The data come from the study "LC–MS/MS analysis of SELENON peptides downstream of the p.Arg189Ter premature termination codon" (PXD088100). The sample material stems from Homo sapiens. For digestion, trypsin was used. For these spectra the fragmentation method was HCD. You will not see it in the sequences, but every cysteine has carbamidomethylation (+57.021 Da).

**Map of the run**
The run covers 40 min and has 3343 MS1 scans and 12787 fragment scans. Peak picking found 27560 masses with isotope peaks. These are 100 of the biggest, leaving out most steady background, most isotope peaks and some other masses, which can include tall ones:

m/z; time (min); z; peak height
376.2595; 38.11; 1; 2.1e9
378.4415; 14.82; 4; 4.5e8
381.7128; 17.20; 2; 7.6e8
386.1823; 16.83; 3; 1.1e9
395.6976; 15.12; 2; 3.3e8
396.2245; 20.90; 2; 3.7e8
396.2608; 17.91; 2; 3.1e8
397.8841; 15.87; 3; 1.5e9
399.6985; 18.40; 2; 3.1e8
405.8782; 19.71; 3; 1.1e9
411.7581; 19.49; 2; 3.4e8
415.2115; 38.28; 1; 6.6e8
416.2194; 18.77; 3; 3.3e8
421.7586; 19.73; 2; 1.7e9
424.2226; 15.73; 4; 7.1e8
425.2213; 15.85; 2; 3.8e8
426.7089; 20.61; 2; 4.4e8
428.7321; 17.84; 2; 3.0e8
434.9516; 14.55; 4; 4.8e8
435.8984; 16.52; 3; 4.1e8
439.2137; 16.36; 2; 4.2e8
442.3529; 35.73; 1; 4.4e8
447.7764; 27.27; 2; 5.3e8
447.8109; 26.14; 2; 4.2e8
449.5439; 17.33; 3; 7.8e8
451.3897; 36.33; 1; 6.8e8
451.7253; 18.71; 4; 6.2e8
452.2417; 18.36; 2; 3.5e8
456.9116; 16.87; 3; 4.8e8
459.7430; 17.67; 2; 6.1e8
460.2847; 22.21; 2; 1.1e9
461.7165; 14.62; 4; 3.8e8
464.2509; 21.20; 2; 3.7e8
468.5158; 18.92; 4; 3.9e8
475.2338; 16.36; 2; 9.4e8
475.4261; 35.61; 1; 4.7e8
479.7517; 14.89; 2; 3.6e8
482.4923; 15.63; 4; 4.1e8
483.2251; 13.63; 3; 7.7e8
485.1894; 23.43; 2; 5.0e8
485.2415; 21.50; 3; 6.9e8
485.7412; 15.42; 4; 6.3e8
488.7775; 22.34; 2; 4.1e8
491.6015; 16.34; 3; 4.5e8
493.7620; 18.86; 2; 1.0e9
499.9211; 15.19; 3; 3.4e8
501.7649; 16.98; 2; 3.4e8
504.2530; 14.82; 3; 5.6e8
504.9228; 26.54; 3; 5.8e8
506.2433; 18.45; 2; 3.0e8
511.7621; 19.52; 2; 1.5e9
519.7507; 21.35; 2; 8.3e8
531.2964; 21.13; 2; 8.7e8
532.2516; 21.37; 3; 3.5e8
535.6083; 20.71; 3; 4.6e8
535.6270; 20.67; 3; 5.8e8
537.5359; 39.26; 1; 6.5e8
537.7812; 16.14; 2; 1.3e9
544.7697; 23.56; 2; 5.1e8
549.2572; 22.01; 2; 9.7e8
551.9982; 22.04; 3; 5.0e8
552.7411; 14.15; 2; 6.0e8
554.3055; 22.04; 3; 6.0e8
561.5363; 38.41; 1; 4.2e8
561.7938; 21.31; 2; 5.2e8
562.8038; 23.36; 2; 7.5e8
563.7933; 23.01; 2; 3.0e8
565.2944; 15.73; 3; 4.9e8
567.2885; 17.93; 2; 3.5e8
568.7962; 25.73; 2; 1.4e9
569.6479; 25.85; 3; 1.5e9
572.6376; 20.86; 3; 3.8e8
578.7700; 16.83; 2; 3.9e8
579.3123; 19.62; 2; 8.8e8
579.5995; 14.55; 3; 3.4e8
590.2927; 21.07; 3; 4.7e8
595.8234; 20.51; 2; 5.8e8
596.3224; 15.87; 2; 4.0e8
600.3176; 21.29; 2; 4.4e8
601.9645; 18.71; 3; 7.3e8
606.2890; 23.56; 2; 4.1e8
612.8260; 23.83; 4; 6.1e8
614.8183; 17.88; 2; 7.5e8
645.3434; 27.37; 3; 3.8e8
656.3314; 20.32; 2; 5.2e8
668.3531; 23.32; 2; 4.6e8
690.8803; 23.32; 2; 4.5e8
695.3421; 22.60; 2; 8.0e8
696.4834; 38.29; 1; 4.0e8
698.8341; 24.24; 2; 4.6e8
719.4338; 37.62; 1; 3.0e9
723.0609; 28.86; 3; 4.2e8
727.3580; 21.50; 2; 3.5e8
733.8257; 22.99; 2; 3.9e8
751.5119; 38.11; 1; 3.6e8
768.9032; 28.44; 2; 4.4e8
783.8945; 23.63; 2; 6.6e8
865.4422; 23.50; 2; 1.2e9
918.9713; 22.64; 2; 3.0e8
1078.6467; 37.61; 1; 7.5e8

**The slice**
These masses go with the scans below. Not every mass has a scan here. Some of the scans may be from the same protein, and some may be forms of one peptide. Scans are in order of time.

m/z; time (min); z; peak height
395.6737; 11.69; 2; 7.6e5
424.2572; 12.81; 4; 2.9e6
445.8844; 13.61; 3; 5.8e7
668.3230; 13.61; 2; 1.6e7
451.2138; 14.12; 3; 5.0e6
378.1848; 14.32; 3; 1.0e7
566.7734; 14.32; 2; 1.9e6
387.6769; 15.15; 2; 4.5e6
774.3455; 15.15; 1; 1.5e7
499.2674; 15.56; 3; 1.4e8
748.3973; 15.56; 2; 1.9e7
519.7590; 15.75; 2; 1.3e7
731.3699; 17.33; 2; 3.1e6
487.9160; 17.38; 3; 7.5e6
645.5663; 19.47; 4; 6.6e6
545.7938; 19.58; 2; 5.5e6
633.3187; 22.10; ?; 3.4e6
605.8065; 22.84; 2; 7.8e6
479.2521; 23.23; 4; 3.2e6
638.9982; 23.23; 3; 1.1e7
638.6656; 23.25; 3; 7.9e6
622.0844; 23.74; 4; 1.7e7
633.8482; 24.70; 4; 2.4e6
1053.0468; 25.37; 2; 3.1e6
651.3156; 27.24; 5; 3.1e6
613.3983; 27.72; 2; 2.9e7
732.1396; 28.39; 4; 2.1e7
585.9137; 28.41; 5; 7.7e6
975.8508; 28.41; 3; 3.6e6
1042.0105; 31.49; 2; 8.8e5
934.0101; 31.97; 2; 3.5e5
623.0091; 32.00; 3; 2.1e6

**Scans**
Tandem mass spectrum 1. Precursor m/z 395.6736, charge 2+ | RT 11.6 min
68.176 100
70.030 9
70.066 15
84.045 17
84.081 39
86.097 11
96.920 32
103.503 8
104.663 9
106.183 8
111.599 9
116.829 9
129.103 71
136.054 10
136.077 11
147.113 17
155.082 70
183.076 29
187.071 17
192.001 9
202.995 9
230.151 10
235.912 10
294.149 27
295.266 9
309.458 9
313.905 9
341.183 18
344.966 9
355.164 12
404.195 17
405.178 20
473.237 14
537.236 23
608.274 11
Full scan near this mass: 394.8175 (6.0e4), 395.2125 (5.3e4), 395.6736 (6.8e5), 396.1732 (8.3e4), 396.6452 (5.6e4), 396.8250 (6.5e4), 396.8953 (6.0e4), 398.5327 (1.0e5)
Possible sequences:
- [Gln->pyro-Glu]-QAADQM[Oxidation]K, confident, 98%
Protein: Radixin (RDX, P35241)
Fragment ions:
68.176 100 ?
70.030 9 ?
70.066 15 ?
84.045 17 a1
84.081 39 imm. K-NH3
86.097 11 ?
96.920 32 ?
103.503 8 ?
104.663 9 ?
106.183 8 ?
111.599 9 ?
116.829 9 ?
129.103 71 y1-H2O
136.054 10 ?
136.077 11 ?
147.113 17 y1
155.082 70 a2
183.076 29 b2
187.071 17 ?
192.001 9 ?
202.995 9 ?
230.151 10 y2-CH4SO
235.912 10 ?
294.149 27 y2
295.266 9 ?
309.458 9 ?
313.905 9 ?
341.183 18 ?
344.966 9 ?
355.164 12 ?
404.195 17 y3-H2O
405.178 20 y3-NH3
473.237 14 y4-CH4SO
537.236 23 y4
608.274 11 y5

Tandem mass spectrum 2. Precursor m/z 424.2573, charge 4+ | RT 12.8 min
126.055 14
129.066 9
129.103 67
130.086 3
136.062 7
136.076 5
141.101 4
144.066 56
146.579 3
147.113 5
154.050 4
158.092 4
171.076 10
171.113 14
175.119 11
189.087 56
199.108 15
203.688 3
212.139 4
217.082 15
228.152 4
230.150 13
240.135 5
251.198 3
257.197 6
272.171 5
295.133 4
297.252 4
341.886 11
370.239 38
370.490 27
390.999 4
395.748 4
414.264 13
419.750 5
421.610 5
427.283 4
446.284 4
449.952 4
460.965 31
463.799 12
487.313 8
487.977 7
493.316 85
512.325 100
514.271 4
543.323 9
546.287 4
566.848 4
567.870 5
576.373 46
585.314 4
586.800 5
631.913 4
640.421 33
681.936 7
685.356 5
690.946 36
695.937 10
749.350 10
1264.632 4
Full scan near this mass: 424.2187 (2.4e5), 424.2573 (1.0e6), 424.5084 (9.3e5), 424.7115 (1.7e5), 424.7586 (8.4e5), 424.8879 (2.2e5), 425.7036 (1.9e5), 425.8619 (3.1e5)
Possible sequences:
- DTPTKKPVKRPGTIR, confident, 99%
Protein: Exocyst complex component 7 (EXOC7, Q9UPT5)
Fragment ions:
126.055 14 ?
129.066 9 ?
129.103 67 ?
130.086 3 ?
136.062 7 ?
136.076 5 ?
141.101 4 ?
144.066 56 ?
146.579 3 ?
147.113 5 ?
154.050 4 ?
158.092 4 y1-NH3
171.076 10 ?
171.113 14 TP-CO internal
175.119 11 y1
189.087 56 a2
199.108 15 TP internal
203.688 3 ?
212.139 4 TK-H2O internal
217.082 15 b2
228.152 4 ?
230.150 13 TK internal
240.135 5 ?
251.198 3 ?
257.197 6 KK internal
272.171 5 ?
295.133 4 ?
297.252 4 ?
341.886 11 y9+++
370.239 38 y13++++
370.490 27 y13++++ M+1
390.999 4 ?
395.748 4 ?
414.264 13 y7++
419.750 5 parent-H2O++++
421.610 5 ?
427.283 4 y11+++
446.284 4 ?
449.952 4 ?
460.965 31 y12+++
463.799 12 y8++
487.313 8 ?
487.977 7 ?
493.316 85 y13+++
512.325 100 y9++
514.271 4 ?
543.323 9 y5
546.287 4 ?
566.848 4 ?
567.870 5 ?
576.373 46 y10++
585.314 4 ?
586.800 5 ?
631.913 4 y11-NH3++
640.421 33 y11++
681.936 7 y12-H2O++
685.356 5 ?
690.946 36 y12++
695.937 10 ?
749.350 10 ?
1264.632 4 ?

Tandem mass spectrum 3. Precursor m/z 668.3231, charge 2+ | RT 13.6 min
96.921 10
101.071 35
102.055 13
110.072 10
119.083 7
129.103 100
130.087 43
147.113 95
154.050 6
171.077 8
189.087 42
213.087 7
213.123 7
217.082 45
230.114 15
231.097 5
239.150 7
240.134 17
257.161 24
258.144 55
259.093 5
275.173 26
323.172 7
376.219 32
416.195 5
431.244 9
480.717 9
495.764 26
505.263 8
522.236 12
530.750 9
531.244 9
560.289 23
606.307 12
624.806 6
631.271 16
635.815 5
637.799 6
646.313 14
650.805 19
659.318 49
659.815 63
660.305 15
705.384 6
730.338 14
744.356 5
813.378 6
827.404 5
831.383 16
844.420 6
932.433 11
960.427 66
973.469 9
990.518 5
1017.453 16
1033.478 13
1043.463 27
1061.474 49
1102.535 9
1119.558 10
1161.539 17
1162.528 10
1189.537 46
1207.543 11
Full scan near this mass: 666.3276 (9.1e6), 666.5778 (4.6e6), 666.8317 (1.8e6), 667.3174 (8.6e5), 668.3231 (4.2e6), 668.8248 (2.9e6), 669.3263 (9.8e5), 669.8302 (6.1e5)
Possible sequences:
- SEEERVTETQK, confident, 99%
Protein: Radixin (RDX, P35241)
Fragment ions:
96.921 10 ?
101.071 35 imm. Q
102.055 13 imm. E
110.072 10 ?
119.083 7 ?
129.103 100 y1-H2O
130.087 43 y1-NH3
147.113 95 y1
154.050 6 ?
171.077 8 ?
189.087 42 a2
213.087 7 TE-H2O internal
213.123 7 ?
217.082 45 b2
230.114 15 TQ internal
231.097 5 TE internal
239.150 7 ?
240.134 17 ?
257.161 24 y2-H2O
258.144 55 y2-NH3
259.093 5 EE internal
275.173 26 y2
323.172 7 ?
376.219 32 y3
416.195 5 b7++
431.244 9 y7++
480.717 9 b8++
495.764 26 y8++
505.263 8 y4
522.236 12 b9-H2O++
530.750 9 ?
531.244 9 b9++
560.289 23 y9++
606.307 12 y5
624.806 6 y10++
631.271 16 b5
635.815 5 ?
637.799 6 ?
646.313 14 ?
650.805 19 ?
659.318 49 parent-H2O++
659.815 63 parent-NH3++
660.305 15 ?
705.384 6 y6
730.338 14 b6
744.356 5 ?
813.378 6 b7-H2O
827.404 5 ?
831.383 16 b7
844.420 6 ?
932.433 11 a8
960.427 66 b8
973.469 9 ?
990.518 5 y8
1017.453 16 ?
1033.478 13 a9
1043.463 27 b9-H2O
1061.474 49 b9
1102.535 9 y9-NH3
1119.558 10 y9
1161.539 17 a10
1162.528 10 ?
1189.537 46 b10
1207.543 11 ?

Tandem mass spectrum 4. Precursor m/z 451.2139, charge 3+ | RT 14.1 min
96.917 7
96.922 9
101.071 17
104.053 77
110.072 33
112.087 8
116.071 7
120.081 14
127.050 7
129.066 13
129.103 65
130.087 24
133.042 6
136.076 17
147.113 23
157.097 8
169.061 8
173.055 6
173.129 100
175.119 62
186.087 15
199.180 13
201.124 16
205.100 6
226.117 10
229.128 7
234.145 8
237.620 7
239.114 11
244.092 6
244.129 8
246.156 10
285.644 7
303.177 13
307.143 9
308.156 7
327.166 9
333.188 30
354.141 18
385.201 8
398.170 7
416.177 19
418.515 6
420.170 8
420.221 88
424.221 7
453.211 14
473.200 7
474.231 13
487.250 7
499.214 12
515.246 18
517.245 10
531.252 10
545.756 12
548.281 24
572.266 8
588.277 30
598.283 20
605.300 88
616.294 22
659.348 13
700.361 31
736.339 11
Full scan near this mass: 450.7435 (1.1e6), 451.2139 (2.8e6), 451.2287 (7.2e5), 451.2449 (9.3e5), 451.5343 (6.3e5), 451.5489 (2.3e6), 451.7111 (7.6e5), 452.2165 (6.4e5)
Possible sequences:
- GDKN[Deamidated]VTMGQSSAR, confident, 98%
Protein: Adhesion G protein-coupled receptor E5 (ADGRE5, P48960)
Fragment ions:
96.917 7 ?
96.922 9 ?
101.071 17 imm. Q
104.053 77 imm. M
110.072 33 ?
112.087 8 imm. R-NH3
116.071 7 ?
120.081 14 ?
127.050 7 ?
129.066 13 ?
129.103 65 ?
130.087 24 ?
133.042 6 ?
136.076 17 ?
147.113 23 ?
157.097 8 ?
169.061 8 ?
173.055 6 b2
173.129 100 VT-CO internal
175.119 62 y1
186.087 15 GQ internal
199.180 13 ?
201.124 16 VT internal
205.100 6 ?
226.117 10 ?
229.128 7 y2-NH3
234.145 8 ?
237.620 7 ?
239.114 11 ?
244.092 6 ?
244.129 8 DK internal
246.156 10 y2
285.644 7 ?
303.177 13 ?
307.143 9 ?
308.156 7 ?
327.166 9 ?
333.188 30 y3
354.141 18 ?
385.201 8 ?
398.170 7 b4-H2O
416.177 19 b4
418.515 6 ?
420.170 8 ?
420.221 88 y4
424.221 7 ?
453.211 14 ?
473.200 7 ?
474.231 13 ?
487.250 7 a5
499.214 12 ?
515.246 18 b5
517.245 10 y10-H2O++
531.252 10 y5-NH3
545.756 12 ?
548.281 24 y5
572.266 8 ?
588.277 30 y6-NH3
598.283 20 b6-H2O
605.300 88 y6
616.294 22 b6
659.348 13 ?
700.361 31 ?
736.339 11 y7

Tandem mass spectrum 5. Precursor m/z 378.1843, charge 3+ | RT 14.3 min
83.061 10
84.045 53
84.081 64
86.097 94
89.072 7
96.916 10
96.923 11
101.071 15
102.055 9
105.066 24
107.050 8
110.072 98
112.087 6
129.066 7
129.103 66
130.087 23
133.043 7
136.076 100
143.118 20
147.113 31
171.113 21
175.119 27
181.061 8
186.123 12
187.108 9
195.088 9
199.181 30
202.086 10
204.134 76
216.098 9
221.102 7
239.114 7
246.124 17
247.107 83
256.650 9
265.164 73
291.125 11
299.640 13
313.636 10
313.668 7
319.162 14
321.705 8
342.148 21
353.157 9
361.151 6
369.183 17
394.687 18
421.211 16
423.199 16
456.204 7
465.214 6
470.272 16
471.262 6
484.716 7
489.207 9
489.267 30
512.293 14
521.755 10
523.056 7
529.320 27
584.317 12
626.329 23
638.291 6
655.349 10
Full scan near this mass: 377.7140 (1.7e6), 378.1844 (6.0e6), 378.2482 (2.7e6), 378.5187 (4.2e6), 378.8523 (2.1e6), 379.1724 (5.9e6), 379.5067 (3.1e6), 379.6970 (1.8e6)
Possible sequences:
- QYSQHGLDGK, confident, 99%
Protein: Exocyst complex component 7 (EXOC7, Q9UPT5)
Fragment ions:
83.061 10 ?
84.045 53 imm. Q-NH3
84.081 64 imm. K-NH3
86.097 94 imm. L/I
89.072 7 ?
96.916 10 ?
96.923 11 ?
101.071 15 a1
102.055 9 ?
105.066 24 ?
107.050 8 ?
110.072 98 imm. H
112.087 6 ?
129.066 7 ?
129.103 66 y1-H2O
130.087 23 y1-NH3
133.043 7 ?
136.076 100 imm. Y
143.118 20 GL-CO internal
147.113 31 y1
171.113 21 GL internal
175.119 27 ?
181.061 8 ?
186.123 12 y2-H2O
187.108 9 y2-NH3
195.088 9 HG internal
199.181 30 ?
202.086 10 ?
204.134 76 y2
216.098 9 SQ internal
221.102 7 ?
239.114 7 ?
246.124 17 ?
247.107 83 ?
256.650 9 ?
265.164 73 ?
291.125 11 ?
299.640 13 ?
313.636 10 b5-H2O++
313.668 7 y6++
319.162 14 y3
321.705 8 ?
342.148 21 b6-H2O++
353.157 9 SQH internal
361.151 6 b3-H2O
369.183 17 y7-NH3++
394.687 18 ?
421.211 16 y8++
423.199 16 HGLD internal
456.204 7 b8-H2O++
465.214 6 b8++
470.272 16 ?
471.262 6 y5-H2O
484.716 7 b9-H2O++
489.207 9 b4-H2O
489.267 30 y5
512.293 14 ?
521.755 10 ?
523.056 7 ?
529.320 27 ?
584.317 12 ?
626.329 23 y6
638.291 6 ?
655.349 10 ?

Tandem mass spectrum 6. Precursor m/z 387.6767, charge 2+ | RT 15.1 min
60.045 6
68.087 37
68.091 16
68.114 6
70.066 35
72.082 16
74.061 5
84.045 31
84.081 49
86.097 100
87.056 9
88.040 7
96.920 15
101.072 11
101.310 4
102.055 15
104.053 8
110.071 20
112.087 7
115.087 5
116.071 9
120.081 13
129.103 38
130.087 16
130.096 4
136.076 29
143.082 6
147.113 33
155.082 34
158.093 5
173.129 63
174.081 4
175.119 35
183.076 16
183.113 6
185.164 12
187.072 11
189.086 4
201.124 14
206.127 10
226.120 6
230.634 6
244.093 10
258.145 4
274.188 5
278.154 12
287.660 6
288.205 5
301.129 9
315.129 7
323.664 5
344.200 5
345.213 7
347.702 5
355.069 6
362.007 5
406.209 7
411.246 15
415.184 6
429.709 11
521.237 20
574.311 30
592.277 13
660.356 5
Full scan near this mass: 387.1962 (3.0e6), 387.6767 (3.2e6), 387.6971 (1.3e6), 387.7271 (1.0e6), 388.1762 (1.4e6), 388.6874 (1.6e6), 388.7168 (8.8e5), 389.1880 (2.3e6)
Relative to scan 1, the neutral mass is about 15.99 Da lighter. Recurring here: that scan's b2 and y1. Moved by the same mass: scan 1's y2 to 278.154, y4 to 521.237, y5 to 592.277.
Possible sequences:
- [Gln->pyro-Glu]-QAADQMK, confident, 99%
Protein: Radixin (RDX, P35241)
Fragment ions:
60.045 6 ?
68.087 37 ?
68.091 16 ?
68.114 6 ?
70.066 35 ?
72.082 16 ?
74.061 5 ?
84.045 31 a1
84.081 49 imm. K-NH3
86.097 100 ?
87.056 9 ?
88.040 7 imm. D
96.920 15 ?
101.072 11 imm. Q
101.310 4 ?
102.055 15 ?
104.053 8 imm. M
110.071 20 ?
112.087 7 ?
115.087 5 ?
116.071 9 ?
120.081 13 ?
129.103 38 y1-H2O
130.087 16 y1-NH3
130.096 4 ?
136.076 29 ?
143.082 6 ?
147.113 33 y1
155.082 34 a2
158.093 5 ?
173.129 63 ?
174.081 4 ?
175.119 35 ?
183.076 16 b2
183.113 6 ?
185.164 12 ?
187.072 11 ?
189.086 4 ?
201.124 14 ?
206.127 10 ?
226.120 6 a3
230.634 6 ?
244.093 10 ?
258.145 4 ?
274.188 5 ?
278.154 12 y2
287.660 6 ?
288.205 5 ?
301.129 9 ?
315.129 7 ADQ internal
323.664 5 ?
344.200 5 ?
345.213 7 ?
347.702 5 ?
355.069 6 ?
362.007 5 ?
406.209 7 y3
411.246 15 ?
415.184 6 ?
429.709 11 ?
521.237 20 y4
574.311 30 ?
592.277 13 y5
660.356 5 ?

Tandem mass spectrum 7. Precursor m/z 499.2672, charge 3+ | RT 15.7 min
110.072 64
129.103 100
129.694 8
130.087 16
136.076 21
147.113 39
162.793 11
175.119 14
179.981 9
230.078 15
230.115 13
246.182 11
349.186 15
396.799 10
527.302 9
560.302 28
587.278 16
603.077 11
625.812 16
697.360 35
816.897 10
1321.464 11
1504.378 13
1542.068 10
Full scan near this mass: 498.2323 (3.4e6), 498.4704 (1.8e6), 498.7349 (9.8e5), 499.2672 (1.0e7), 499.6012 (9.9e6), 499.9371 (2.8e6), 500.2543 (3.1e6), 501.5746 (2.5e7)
Possible sequences:
- KTQNDVLHAENVK, probable, 90%
Protein: Radixin (RDX, P35241)
Fragment ions:
110.072 64 imm. H
129.103 100 y1-H2O
129.694 8 ?
130.087 16 y1-NH3
136.076 21 ?
147.113 39 y1
162.793 11 ?
175.119 14 ?
179.981 9 ?
230.078 15 ND internal
230.115 13 TQ internal
246.182 11 y2
349.186 15 y6++
396.799 10 ?
527.302 9 ?
560.302 28 y5
587.278 16 b5
603.077 11 ?
625.812 16 b11++
697.360 35 y6
816.897 10 ?
1321.464 11 ?
1504.378 13 ?
1542.068 10 ?

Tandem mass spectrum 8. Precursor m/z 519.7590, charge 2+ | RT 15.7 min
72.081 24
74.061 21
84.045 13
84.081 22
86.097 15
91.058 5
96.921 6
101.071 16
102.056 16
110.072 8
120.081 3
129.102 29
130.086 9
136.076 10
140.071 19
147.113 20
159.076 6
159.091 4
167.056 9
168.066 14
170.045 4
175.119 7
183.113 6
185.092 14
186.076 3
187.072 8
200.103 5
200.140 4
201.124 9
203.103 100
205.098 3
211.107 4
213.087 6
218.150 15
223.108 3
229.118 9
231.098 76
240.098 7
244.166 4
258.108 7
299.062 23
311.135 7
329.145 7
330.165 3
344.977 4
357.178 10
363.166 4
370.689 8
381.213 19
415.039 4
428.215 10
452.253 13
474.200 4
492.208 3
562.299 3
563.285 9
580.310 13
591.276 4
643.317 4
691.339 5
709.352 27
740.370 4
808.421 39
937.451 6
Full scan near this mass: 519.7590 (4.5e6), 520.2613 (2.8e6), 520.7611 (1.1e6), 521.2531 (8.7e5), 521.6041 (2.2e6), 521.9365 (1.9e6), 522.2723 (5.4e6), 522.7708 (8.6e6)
Possible sequences:
- TEVEQAYAK, confident, 99%
Protein: Cdc42-interacting protein 4 (TRIP10, Q15642)
Fragment ions:
72.081 24 imm. V
74.061 21 a1
84.045 13 imm. E-H2O
84.081 22 imm. K-NH3
86.097 15 ?
91.058 5 ?
96.921 6 ?
101.071 16 imm. Q
102.056 16 imm. E
110.072 8 ?
120.081 3 ?
129.102 29 y1-H2O
130.086 9 y1-NH3
136.076 10 imm. Y
140.071 19 ?
147.113 20 y1
159.076 6 ?
159.091 4 ?
167.056 9 ?
168.066 14 ?
170.045 4 ?
175.119 7 ?
183.113 6 ?
185.092 14 ?
186.076 3 ?
187.072 8 ?
200.103 5 QA internal
200.140 4 y2-H2O
201.124 9 y2-NH3
203.103 100 a2
205.098 3 ?
211.107 4 EV-H2O internal
213.087 6 b2-H2O
218.150 15 y2
223.108 3 ?
229.118 9 EV internal
231.098 76 b2
240.098 7 EQ-H2O internal
244.166 4 ?
258.108 7 EQ internal
299.062 23 ?
311.135 7 EQA-H2O internal
329.145 7 EQA internal
330.165 3 b3
344.977 4 ?
357.178 10 VEQ internal
363.166 4 QAY internal
370.689 8 ?
381.213 19 y3
415.039 4 ?
428.215 10 VEQA internal
452.253 13 y4
474.200 4 ?
492.208 3 EQAY internal
562.299 3 ?
563.285 9 y5-NH3
580.310 13 y5
591.276 4 ?
643.317 4 ?
691.339 5 y6-H2O
709.352 27 y6
740.370 4 ?
808.421 39 y7
937.451 6 ?

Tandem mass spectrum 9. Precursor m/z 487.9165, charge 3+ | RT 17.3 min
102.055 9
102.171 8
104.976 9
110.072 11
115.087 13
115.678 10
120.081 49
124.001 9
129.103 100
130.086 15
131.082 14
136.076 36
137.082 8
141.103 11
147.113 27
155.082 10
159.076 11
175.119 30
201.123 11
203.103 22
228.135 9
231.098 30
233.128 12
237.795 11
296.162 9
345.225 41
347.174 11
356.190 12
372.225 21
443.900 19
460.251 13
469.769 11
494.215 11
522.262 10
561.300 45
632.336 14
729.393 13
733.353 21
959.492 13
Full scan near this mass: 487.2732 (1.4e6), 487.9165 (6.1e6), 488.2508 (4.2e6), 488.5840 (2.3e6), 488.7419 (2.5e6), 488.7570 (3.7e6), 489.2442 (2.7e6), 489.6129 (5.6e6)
Possible sequences:
- GGPYKTEPATDLGR, confident, 99%
Protein: Lanosterol synthase (LSS, P48449)
Fragment ions:
102.055 9 imm. E
102.171 8 ?
104.976 9 ?
110.072 11 ?
115.087 13 ?
115.678 10 ?
120.081 49 ?
124.001 9 ?
129.103 100 ?
130.086 15 ?
131.082 14 ?
136.076 36 imm. Y
137.082 8 ?
141.103 11 ?
147.113 27 ?
155.082 10 ?
159.076 11 ?
175.119 30 y1
201.123 11 ?
203.103 22 ?
228.135 9 ?
231.098 30 ?
233.128 12 ?
237.795 11 ?
296.162 9 ?
345.225 41 y3
347.174 11 ?
356.190 12 y7-H2O++
372.225 21 ?
443.900 19 ?
460.251 13 y4
469.769 11 ?
494.215 11 ?
522.262 10 ?
561.300 45 y5
632.336 14 y6
729.393 13 y7
733.353 21 b7
959.492 13 y9

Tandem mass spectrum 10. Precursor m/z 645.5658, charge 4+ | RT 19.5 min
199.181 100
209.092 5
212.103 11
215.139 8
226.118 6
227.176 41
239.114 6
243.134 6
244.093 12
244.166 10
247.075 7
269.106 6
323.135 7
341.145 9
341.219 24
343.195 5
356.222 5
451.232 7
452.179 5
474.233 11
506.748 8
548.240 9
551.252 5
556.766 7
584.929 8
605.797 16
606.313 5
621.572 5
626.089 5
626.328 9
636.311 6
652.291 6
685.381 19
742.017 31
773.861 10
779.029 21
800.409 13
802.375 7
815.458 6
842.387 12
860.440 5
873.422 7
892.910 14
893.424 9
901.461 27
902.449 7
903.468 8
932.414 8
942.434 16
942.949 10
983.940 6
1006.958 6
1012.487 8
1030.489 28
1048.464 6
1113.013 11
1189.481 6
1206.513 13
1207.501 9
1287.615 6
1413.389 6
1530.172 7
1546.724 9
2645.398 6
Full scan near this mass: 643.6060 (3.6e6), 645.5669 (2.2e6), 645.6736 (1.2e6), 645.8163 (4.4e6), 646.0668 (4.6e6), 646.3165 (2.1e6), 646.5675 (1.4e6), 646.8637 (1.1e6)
Possible sequences:
- IIEPNEVTHSGDTGVETDGRMPPK, confident, 99%
Protein: Isoform 3 of Xaa-Pro aminopeptidase 1 (XPNPEP1, Q9NQW7-3)
Fragment ions:
199.181 100 a2
209.092 5 ?
212.103 11 PN internal
215.139 8 IE-CO internal
226.118 6 ?
227.176 41 b2
239.114 6 TH internal
243.134 6 IE internal
244.093 12 NE internal
244.166 10 y2
247.075 7 ?
269.106 6 ?
323.135 7 EPN-H2O internal
341.145 9 EPN internal
341.219 24 y3
343.195 5 y6++
356.222 5 b3
451.232 7 y8++
452.179 5 ?
474.233 11 ?
506.748 8 y9-H2O++
548.240 9 ?
551.252 5 ?
556.766 7 y10-NH3++
584.929 8 ?
605.797 16 ?
606.313 5 ?
621.572 5 ?
626.089 5 ?
626.328 9 ?
636.311 6 ?
652.291 6 ?
685.381 19 y6
742.017 31 y21+++
773.861 10 y15++
779.029 21 ?
800.409 13 y7
802.375 7 ?
815.458 6 ?
842.387 12 y16++
860.440 5 ?
873.422 7 ?
892.910 14 y17++
893.424 9 ?
901.461 27 y8
902.449 7 ?
903.468 8 ?
932.414 8 ?
942.434 16 y18++
942.949 10 ?
983.940 6 ?
1006.958 6 y19++
1012.487 8 y9-H2O
1030.489 28 y9
1048.464 6 ?
1113.013 11 ?
1189.481 6 ?
1206.513 13 ?
1207.501 9 ?
1287.615 6 y12
1413.389 6 ?
1530.172 7 ?
1546.724 9 y15
2645.398 6 ?

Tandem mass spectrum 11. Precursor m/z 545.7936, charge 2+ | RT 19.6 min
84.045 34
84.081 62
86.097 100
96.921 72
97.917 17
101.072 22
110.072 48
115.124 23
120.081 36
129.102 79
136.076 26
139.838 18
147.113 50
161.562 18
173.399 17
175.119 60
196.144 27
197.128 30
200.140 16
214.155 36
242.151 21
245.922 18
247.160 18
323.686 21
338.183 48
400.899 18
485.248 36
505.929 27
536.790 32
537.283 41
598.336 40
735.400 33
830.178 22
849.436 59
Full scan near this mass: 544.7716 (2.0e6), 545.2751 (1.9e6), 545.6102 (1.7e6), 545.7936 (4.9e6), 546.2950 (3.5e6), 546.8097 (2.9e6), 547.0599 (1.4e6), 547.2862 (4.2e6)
Possible sequences:
- QINHIFYR, confident, 99%
Protein: Serine/threonine-protein phosphatase 2A 56 kDa regulatory subunit delta isoform (PPP2R5D, Q14738)
Fragment ions:
84.045 34 imm. Q-NH3
84.081 62 ?
86.097 100 imm. L/I
96.921 72 ?
97.917 17 ?
101.072 22 a1
110.072 48 imm. H
115.124 23 ?
120.081 36 imm. F
129.102 79 ?
136.076 26 imm. Y
139.838 18 ?
147.113 50 ?
161.562 18 ?
173.399 17 ?
175.119 60 y1
196.144 27 ?
197.128 30 ?
200.140 16 ?
214.155 36 a2
242.151 21 b2
245.922 18 ?
247.160 18 ?
323.686 21 ?
338.183 48 y2
400.899 18 ?
485.248 36 y3
505.929 27 ?
536.790 32 parent-H2O++
537.283 41 parent-NH3++
598.336 40 y4
735.400 33 y5
830.178 22 ?
849.436 59 y6

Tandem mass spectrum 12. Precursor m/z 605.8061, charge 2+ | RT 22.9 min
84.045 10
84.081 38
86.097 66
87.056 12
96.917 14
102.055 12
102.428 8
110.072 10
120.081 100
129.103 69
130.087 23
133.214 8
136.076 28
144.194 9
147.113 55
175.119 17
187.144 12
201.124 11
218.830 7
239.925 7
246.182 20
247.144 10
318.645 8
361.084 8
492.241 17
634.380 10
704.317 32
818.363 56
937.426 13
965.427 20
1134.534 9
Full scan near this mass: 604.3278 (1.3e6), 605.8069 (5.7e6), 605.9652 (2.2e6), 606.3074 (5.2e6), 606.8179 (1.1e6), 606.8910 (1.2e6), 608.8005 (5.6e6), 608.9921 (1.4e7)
Possible sequences:
- RGMFPDNFVK, confident, 99%
Protein: CD2-associated protein (CD2AP, Q9Y5K6)
Fragment ions:
84.045 10 ?
84.081 38 imm. K-NH3
86.097 66 ?
87.056 12 imm. N
96.917 14 ?
102.055 12 ?
102.428 8 ?
110.072 10 ?
120.081 100 imm. F
129.103 69 y1-H2O
130.087 23 y1-NH3
133.214 8 ?
136.076 28 ?
144.194 9 ?
147.113 55 y1
175.119 17 ?
187.144 12 ?
201.124 11 ?
218.830 7 ?
239.925 7 ?
246.182 20 y2
247.144 10 FV internal
318.645 8 ?
361.084 8 ?
492.241 17 b4
634.380 10 ?
704.317 32 b6
818.363 56 b7
937.426 13 ?
965.427 20 b8
1134.534 9 ?

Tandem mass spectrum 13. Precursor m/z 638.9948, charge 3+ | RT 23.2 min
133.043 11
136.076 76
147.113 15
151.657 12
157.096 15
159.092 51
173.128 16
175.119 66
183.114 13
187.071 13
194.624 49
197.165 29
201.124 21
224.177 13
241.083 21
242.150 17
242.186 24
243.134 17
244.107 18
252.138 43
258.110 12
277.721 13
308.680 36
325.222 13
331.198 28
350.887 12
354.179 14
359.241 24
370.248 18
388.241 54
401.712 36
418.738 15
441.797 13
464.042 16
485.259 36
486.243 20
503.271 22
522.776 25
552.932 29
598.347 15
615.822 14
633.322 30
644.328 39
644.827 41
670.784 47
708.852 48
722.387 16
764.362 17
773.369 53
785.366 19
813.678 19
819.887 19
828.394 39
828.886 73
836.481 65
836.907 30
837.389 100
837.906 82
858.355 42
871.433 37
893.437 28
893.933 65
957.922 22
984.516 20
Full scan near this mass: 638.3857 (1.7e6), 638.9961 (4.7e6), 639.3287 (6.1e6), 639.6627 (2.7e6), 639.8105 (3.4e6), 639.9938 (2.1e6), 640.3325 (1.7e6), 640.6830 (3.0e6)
Possible sequences:
- KLQEEGWLEGELN[Deamidated]GRR, confident, 99%
Protein: CD2-associated protein (CD2AP, Q9Y5K6)
Fragment ions:
133.043 11 ?
136.076 76 ?
147.113 15 ?
151.657 12 ?
157.096 15 ?
159.092 51 imm. W
173.128 16 ?
175.119 66 y1
183.114 13 ?
187.071 13 EG internal
194.624 49 y3++
197.165 29 ?
201.124 21 ?
224.177 13 b2-H2O
241.083 21 ?
242.150 17 LQ internal
242.186 24 b2
243.134 17 LE internal
244.107 18 GW internal
252.138 43 y4++
258.110 12 QE internal
277.721 13 ?
308.680 36 y5++
325.222 13 ?
331.198 28 ?
350.887 12 ?
354.179 14 ?
359.241 24 ?
370.248 18 b3
388.241 54 y3
401.712 36 y7++
418.738 15 ?
441.797 13 ?
464.042 16 ?
485.259 36 y4-H2O
486.243 20 y4-NH3
503.271 22 y4
522.776 25 y9++
552.932 29 ?
598.347 15 ?
615.822 14 y10++
633.322 30 parent-NH3+++
644.328 39 y11++
644.827 41 y11++ M+1
670.784 47 ?
708.852 48 y12++
722.387 16 ?
764.362 17 b13++
773.369 53 y13++
785.366 19 ?
813.678 19 ?
819.887 19 ?
828.394 39 y14-H2O++
828.886 73 y14-NH3++
836.481 65 ?
836.907 30 ?
837.389 100 y14++
837.906 82 ?
858.355 42 ?
871.433 37 b7
893.437 28 ?
893.933 65 y15++
957.922 22 ?
984.516 20 b8

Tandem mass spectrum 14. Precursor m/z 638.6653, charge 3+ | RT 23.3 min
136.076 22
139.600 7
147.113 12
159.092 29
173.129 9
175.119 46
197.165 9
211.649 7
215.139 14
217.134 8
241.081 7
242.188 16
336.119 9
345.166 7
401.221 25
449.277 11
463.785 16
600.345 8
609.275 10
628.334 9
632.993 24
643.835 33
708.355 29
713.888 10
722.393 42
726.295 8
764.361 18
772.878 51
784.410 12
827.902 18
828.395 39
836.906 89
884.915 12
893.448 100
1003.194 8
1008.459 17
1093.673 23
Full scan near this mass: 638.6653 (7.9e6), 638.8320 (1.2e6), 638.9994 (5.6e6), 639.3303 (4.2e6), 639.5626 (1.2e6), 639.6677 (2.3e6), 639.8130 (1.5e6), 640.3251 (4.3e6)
Relative to scan 13, this peptide measures about 0.99 Da lighter. Recurring here: scan 13's b2 and y1. Moved by the same mass, divided by the ion's charge: that scan's y7++ to 401.221, y11++ to 643.835, y12++ to 708.355, y13++ to 772.878, y14++ to 836.906.
Possible sequences:
- KLQEEGWLEGELNGRR, probable, 90%
Protein: CD2-associated protein (CD2AP, Q9Y5K6)
Fragment ions:
136.076 22 ?
139.600 7 ?
147.113 12 ?
159.092 29 imm. W
173.129 9 ?
175.119 46 y1
197.165 9 ?
211.649 7 ?
215.139 14 ?
217.134 8 ?
241.081 7 ?
242.188 16 b2
336.119 9 ?
345.166 7 ?
401.221 25 y7++
449.277 11 ?
463.785 16 ?
600.345 8 ?
609.275 10 ?
628.334 9 b5
632.993 24 parent-NH3+++
643.835 33 y11++
708.355 29 y12++
713.888 10 ?
722.393 42 ?
726.295 8 ?
764.361 18 y13-NH3++
772.878 51 y13++
784.410 12 y7-NH3
827.902 18 y14-H2O++
828.395 39 y14-NH3++
836.906 89 y14++
884.915 12 ?
893.448 100 y15++
1003.194 8 ?
1008.459 17 ?
1093.673 23 ?

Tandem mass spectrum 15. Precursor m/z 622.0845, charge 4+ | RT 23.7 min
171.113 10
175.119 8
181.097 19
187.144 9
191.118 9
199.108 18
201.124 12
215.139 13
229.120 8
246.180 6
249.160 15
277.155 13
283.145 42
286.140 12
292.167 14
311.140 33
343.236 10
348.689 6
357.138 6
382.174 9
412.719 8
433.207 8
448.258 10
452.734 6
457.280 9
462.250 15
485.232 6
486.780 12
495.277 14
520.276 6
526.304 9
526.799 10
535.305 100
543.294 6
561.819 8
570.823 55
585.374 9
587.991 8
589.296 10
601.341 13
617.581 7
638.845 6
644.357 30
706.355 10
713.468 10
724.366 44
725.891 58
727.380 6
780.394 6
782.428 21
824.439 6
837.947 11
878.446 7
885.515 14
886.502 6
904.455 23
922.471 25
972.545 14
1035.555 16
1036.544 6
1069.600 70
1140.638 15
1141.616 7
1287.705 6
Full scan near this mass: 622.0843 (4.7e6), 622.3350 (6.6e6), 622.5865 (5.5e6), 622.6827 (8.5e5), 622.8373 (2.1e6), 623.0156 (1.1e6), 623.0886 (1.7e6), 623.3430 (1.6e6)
Possible sequences: unknown

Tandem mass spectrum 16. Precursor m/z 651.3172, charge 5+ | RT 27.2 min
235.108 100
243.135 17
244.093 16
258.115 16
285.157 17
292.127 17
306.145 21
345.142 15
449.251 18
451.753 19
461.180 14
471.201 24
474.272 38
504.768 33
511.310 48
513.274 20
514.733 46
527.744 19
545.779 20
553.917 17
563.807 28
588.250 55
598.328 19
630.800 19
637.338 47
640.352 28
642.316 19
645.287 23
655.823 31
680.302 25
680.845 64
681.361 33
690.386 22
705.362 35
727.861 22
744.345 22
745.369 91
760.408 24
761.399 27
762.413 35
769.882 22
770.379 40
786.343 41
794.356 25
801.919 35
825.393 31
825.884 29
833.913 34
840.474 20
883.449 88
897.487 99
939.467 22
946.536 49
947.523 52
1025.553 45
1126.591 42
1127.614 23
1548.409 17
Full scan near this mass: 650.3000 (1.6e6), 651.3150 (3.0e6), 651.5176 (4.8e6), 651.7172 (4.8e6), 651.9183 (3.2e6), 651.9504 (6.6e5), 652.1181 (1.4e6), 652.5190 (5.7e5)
Possible sequences:
- AYAANSHQGQM[Oxidation]LAQYIESFTQGSIEAHKR, confident, 99%
Protein: Dipeptidyl peptidase 3 (DPP3, Q9NY33)
Fragment ions:
235.108 100 b2
243.135 17 IE internal
244.093 16 ?
258.115 16 ?
285.157 17 ?
292.127 17 QY internal
306.145 21 b3
345.142 15 ?
449.251 18 y8++
451.753 19 ?
461.180 14 QGQM[Oxidation] internal
471.201 24 ?
474.272 38 ?
504.768 33 y9-NH3++
511.310 48 y4
513.274 20 y9++
514.733 46 b10++
527.744 19 ?
545.779 20 ?
553.917 17 ?
563.807 28 y10++
588.250 55 b11++
598.328 19 ?
630.800 19 ?
637.338 47 y11++
640.352 28 y5
642.316 19 ?
645.287 23 ?
655.823 31 ?
680.302 25 b13++
680.845 64 y12++
681.361 33 ?
690.386 22 ?
705.362 35 ?
727.861 22 ?
744.345 22 b14++
745.369 91 y13++
760.408 24 ?
761.399 27 ?
762.413 35 ?
769.882 22 ?
770.379 40 ?
786.343 41 ?
794.356 25 ?
801.919 35 y14++
825.393 31 ?
825.884 29 b15++
833.913 34 ?
840.474 20 y7
883.449 88 y15++
897.487 99 y8
939.467 22 ?
946.536 49 ?
947.523 52 ?
1025.553 45 y9
1126.591 42 y10
1127.614 23 ?
1548.409 17 ?

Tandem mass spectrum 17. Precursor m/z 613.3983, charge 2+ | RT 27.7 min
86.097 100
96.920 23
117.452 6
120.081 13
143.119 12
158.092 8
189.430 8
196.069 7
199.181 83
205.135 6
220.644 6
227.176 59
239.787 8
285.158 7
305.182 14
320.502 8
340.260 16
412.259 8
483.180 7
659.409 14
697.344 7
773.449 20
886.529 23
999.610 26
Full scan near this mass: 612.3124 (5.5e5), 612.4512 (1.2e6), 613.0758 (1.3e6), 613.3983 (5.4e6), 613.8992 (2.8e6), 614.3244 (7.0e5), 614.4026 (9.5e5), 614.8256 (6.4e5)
Possible sequences:
- LLSEVKKLAPK, possible, 60%
Protein: Beta-centractin (ACTR1B, P42025) (or a close relative), if the peptide is right
Fragment ions:
86.097 100 imm. L/I
96.920 23 ?
117.452 6 ?
120.081 13 ?
143.119 12 ?
158.092 8 ?
189.430 8 ?
196.069 7 ?
199.181 83 a2
205.135 6 ?
220.644 6 ?
227.176 59 b2
239.787 8 ?
285.158 7 ?
305.182 14 ?
320.502 8 ?
340.260 16 ?
412.259 8 ?
483.180 7 ?
659.409 14 ?
697.344 7 ?
773.449 20 ?
886.529 23 ?
999.610 26 y9

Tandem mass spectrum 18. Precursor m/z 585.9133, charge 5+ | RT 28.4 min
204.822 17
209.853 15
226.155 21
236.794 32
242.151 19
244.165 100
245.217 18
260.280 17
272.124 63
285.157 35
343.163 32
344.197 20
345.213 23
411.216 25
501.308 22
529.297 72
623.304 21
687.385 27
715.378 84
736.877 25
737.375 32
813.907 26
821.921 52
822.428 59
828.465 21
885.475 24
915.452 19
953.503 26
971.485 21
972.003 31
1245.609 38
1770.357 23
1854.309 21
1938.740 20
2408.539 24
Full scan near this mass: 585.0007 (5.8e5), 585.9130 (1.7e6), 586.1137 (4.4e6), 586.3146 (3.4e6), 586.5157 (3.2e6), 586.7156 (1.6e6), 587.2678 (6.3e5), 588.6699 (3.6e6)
Possible sequences:
- KGTELWLGVDALGLNIYEHDDKLTPK, probable, 90%
Protein: Radixin (RDX, P35241)
Fragment ions:
204.822 17 ?
209.853 15 ?
226.155 21 y2-H2O
236.794 32 ?
242.151 19 ALG internal
244.165 100 y2
245.217 18 ?
260.280 17 ?
272.124 63 GVD internal
285.157 35 GLN internal
343.163 32 GVDA internal
344.197 20 ?
345.213 23 y3
411.216 25 ?
501.308 22 ?
529.297 72 b5
623.304 21 y10++
687.385 27 a6
715.378 84 b6
736.877 25 y12++
737.375 32 y12++ M+1
813.907 26 ?
821.921 52 y14++
822.428 59 y14++ M+1
828.465 21 b7
885.475 24 b8
915.452 19 ?
953.503 26 y8
971.485 21 y17++
972.003 31 ?
1245.609 38 y10
1770.357 23 ?
1854.309 21 ?
1938.740 20 ?
2408.539 24 ?

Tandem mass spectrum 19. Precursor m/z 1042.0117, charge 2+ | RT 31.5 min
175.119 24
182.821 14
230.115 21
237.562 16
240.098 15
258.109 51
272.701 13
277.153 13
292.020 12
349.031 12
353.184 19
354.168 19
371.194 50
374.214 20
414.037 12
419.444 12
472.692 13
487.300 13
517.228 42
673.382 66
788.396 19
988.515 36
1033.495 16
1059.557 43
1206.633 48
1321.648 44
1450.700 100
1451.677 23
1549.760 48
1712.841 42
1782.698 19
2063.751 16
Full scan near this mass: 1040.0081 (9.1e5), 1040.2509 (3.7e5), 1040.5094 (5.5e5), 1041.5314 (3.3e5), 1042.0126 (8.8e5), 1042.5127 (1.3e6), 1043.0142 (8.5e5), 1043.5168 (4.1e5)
Possible sequences:
- QELYVEDFASIDWLAQR, confident, 99%
Protein: Lanosterol synthase (LSS, P48449)
Fragment ions:
175.119 24 y1
182.821 14 ?
230.115 21 a2
237.562 16 ?
240.098 15 b2-H2O
258.109 51 b2
272.701 13 ?
277.153 13 LY internal
292.020 12 ?
349.031 12 ?
353.184 19 b3-H2O
354.168 19 b3-NH3
371.194 50 b3
374.214 20 y3
414.037 12 ?
419.444 12 ?
472.692 13 ?
487.300 13 y4
517.228 42 b4-NH3
673.382 66 y5
788.396 19 y6
988.515 36 y8
1033.495 16 parent-NH3++
1059.557 43 y9
1206.633 48 y10
1321.648 44 y11
1450.700 100 y12
1451.677 23 ?
1549.760 48 y13
1712.841 42 y14
1782.698 19 ?
2063.751 16 ?

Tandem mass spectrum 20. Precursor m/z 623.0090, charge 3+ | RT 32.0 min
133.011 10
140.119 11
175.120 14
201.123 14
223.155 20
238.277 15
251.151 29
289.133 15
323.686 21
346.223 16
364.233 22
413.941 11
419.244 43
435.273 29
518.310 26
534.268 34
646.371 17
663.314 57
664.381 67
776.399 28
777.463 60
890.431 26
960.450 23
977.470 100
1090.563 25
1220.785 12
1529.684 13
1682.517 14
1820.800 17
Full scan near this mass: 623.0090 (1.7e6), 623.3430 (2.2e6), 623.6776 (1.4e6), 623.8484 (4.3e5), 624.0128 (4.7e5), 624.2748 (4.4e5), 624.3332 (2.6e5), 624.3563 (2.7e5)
Possible sequences:
- HLIATQLLSNLEDIMR, confident, 99%
Protein: Adhesion G protein-coupled receptor E5 (ADGRE5, P48960)
Fragment ions:
133.011 10 ?
140.119 11 ?
175.120 14 y1
201.123 14 LS internal
223.155 20 a2
238.277 15 ?
251.151 29 b2
289.133 15 y2-NH3
323.686 21 b6-H2O++
346.223 16 b3-H2O
364.233 22 b3
413.941 11 ?
419.244 43 y3
435.273 29 b4
518.310 26 b5-H2O
534.268 34 y4
646.371 17 b6-H2O
663.314 57 y5
664.381 67 b6
776.399 28 y6
777.463 60 b7
890.431 26 y7
960.450 23 y8-NH3
977.470 100 y8
1090.563 25 y9
1220.785 12 ?
1529.684 13 ?
1682.517 14 ?
1820.800 17 ?

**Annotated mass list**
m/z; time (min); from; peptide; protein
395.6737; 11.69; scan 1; [Gln->pyro-Glu]-QAADQM[Oxidation]K; RDX
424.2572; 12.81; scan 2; DTPTKKPVKRPGTIR; EXOC7
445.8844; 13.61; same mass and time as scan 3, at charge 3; SEEERVTETQK; RDX
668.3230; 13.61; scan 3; SEEERVTETQK; RDX
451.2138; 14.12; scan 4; GDKN[Deamidated]VTMGQSSAR; ADGRE5
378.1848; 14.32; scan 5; QYSQHGLDGK; EXOC7
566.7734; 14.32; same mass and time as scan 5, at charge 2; QYSQHGLDGK; EXOC7
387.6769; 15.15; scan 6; [Gln->pyro-Glu]-QAADQMK; RDX
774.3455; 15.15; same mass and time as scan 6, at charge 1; [Gln->pyro-Glu]-QAADQMK; RDX
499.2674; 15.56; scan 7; KTQNDVLHAENVK; RDX
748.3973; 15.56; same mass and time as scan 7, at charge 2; KTQNDVLHAENVK; RDX
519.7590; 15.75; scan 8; TEVEQAYAK; TRIP10
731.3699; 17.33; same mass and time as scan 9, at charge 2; GGPYKTEPATDLGR; LSS
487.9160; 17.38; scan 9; GGPYKTEPATDLGR; LSS
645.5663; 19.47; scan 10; IIEPNEVTHSGDTGVETDGRMPPK; XPNPEP1
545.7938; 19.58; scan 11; QINHIFYR; PPP2R5D
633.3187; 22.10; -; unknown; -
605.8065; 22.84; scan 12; RGMFPDNFVK; CD2AP
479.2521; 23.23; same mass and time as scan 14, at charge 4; KLQEEGWLEGELNGRR; CD2AP
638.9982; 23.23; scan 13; KLQEEGWLEGELN[Deamidated]GRR; CD2AP
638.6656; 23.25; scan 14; KLQEEGWLEGELNGRR; CD2AP
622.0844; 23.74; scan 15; unknown; -
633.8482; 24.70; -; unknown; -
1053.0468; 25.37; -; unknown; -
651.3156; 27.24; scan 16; AYAANSHQGQM[Oxidation]LAQYIESFTQGSIEAHKR; DPP3
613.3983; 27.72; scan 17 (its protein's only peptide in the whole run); LLSEVKKLAPK (uncertain); ACTR1B (or a close relative), if the peptide is right (rests on one peptide)
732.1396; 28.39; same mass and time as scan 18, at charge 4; KGTELWLGVDALGLNIYEHDDKLTPK; RDX
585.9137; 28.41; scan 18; KGTELWLGVDALGLNIYEHDDKLTPK; RDX
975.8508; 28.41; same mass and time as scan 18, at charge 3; KGTELWLGVDALGLNIYEHDDKLTPK; RDX
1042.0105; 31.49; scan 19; QELYVEDFASIDWLAQR; LSS
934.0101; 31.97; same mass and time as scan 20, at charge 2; HLIATQLLSNLEDIMR; ADGRE5
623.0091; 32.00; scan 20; HLIATQLLSNLEDIMR; ADGRE5

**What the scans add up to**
- Scans 1, 3, 6, 7 and 18: 4 peptides of Radixin (RDX, P35241). These scans cover residues 212-237, 406-412, 510-520 and 544-556 of its 583 residues.
- Scans 2 and 5: 2 peptides of Exocyst complex component 7 (EXOC7, Q9UPT5). These scans cover residues 259-273 and 281-290 of its 735 residues.
- Scans 4 and 20: 2 peptides of Adhesion G protein-coupled receptor E5 (ADGRE5, P48960). These scans cover residues 324-339 and 368-380 of its 835 residues.
- Scans 9 and 19: 2 peptides of Lanosterol synthase (LSS, P48449). These scans cover residues 11-24 and 261-277 of its 732 residues.
- Scans 12, 13 and 14: 2 peptides of CD2-associated protein (CD2AP, Q9Y5K6). These scans cover residues 31-55 of its 639 residues.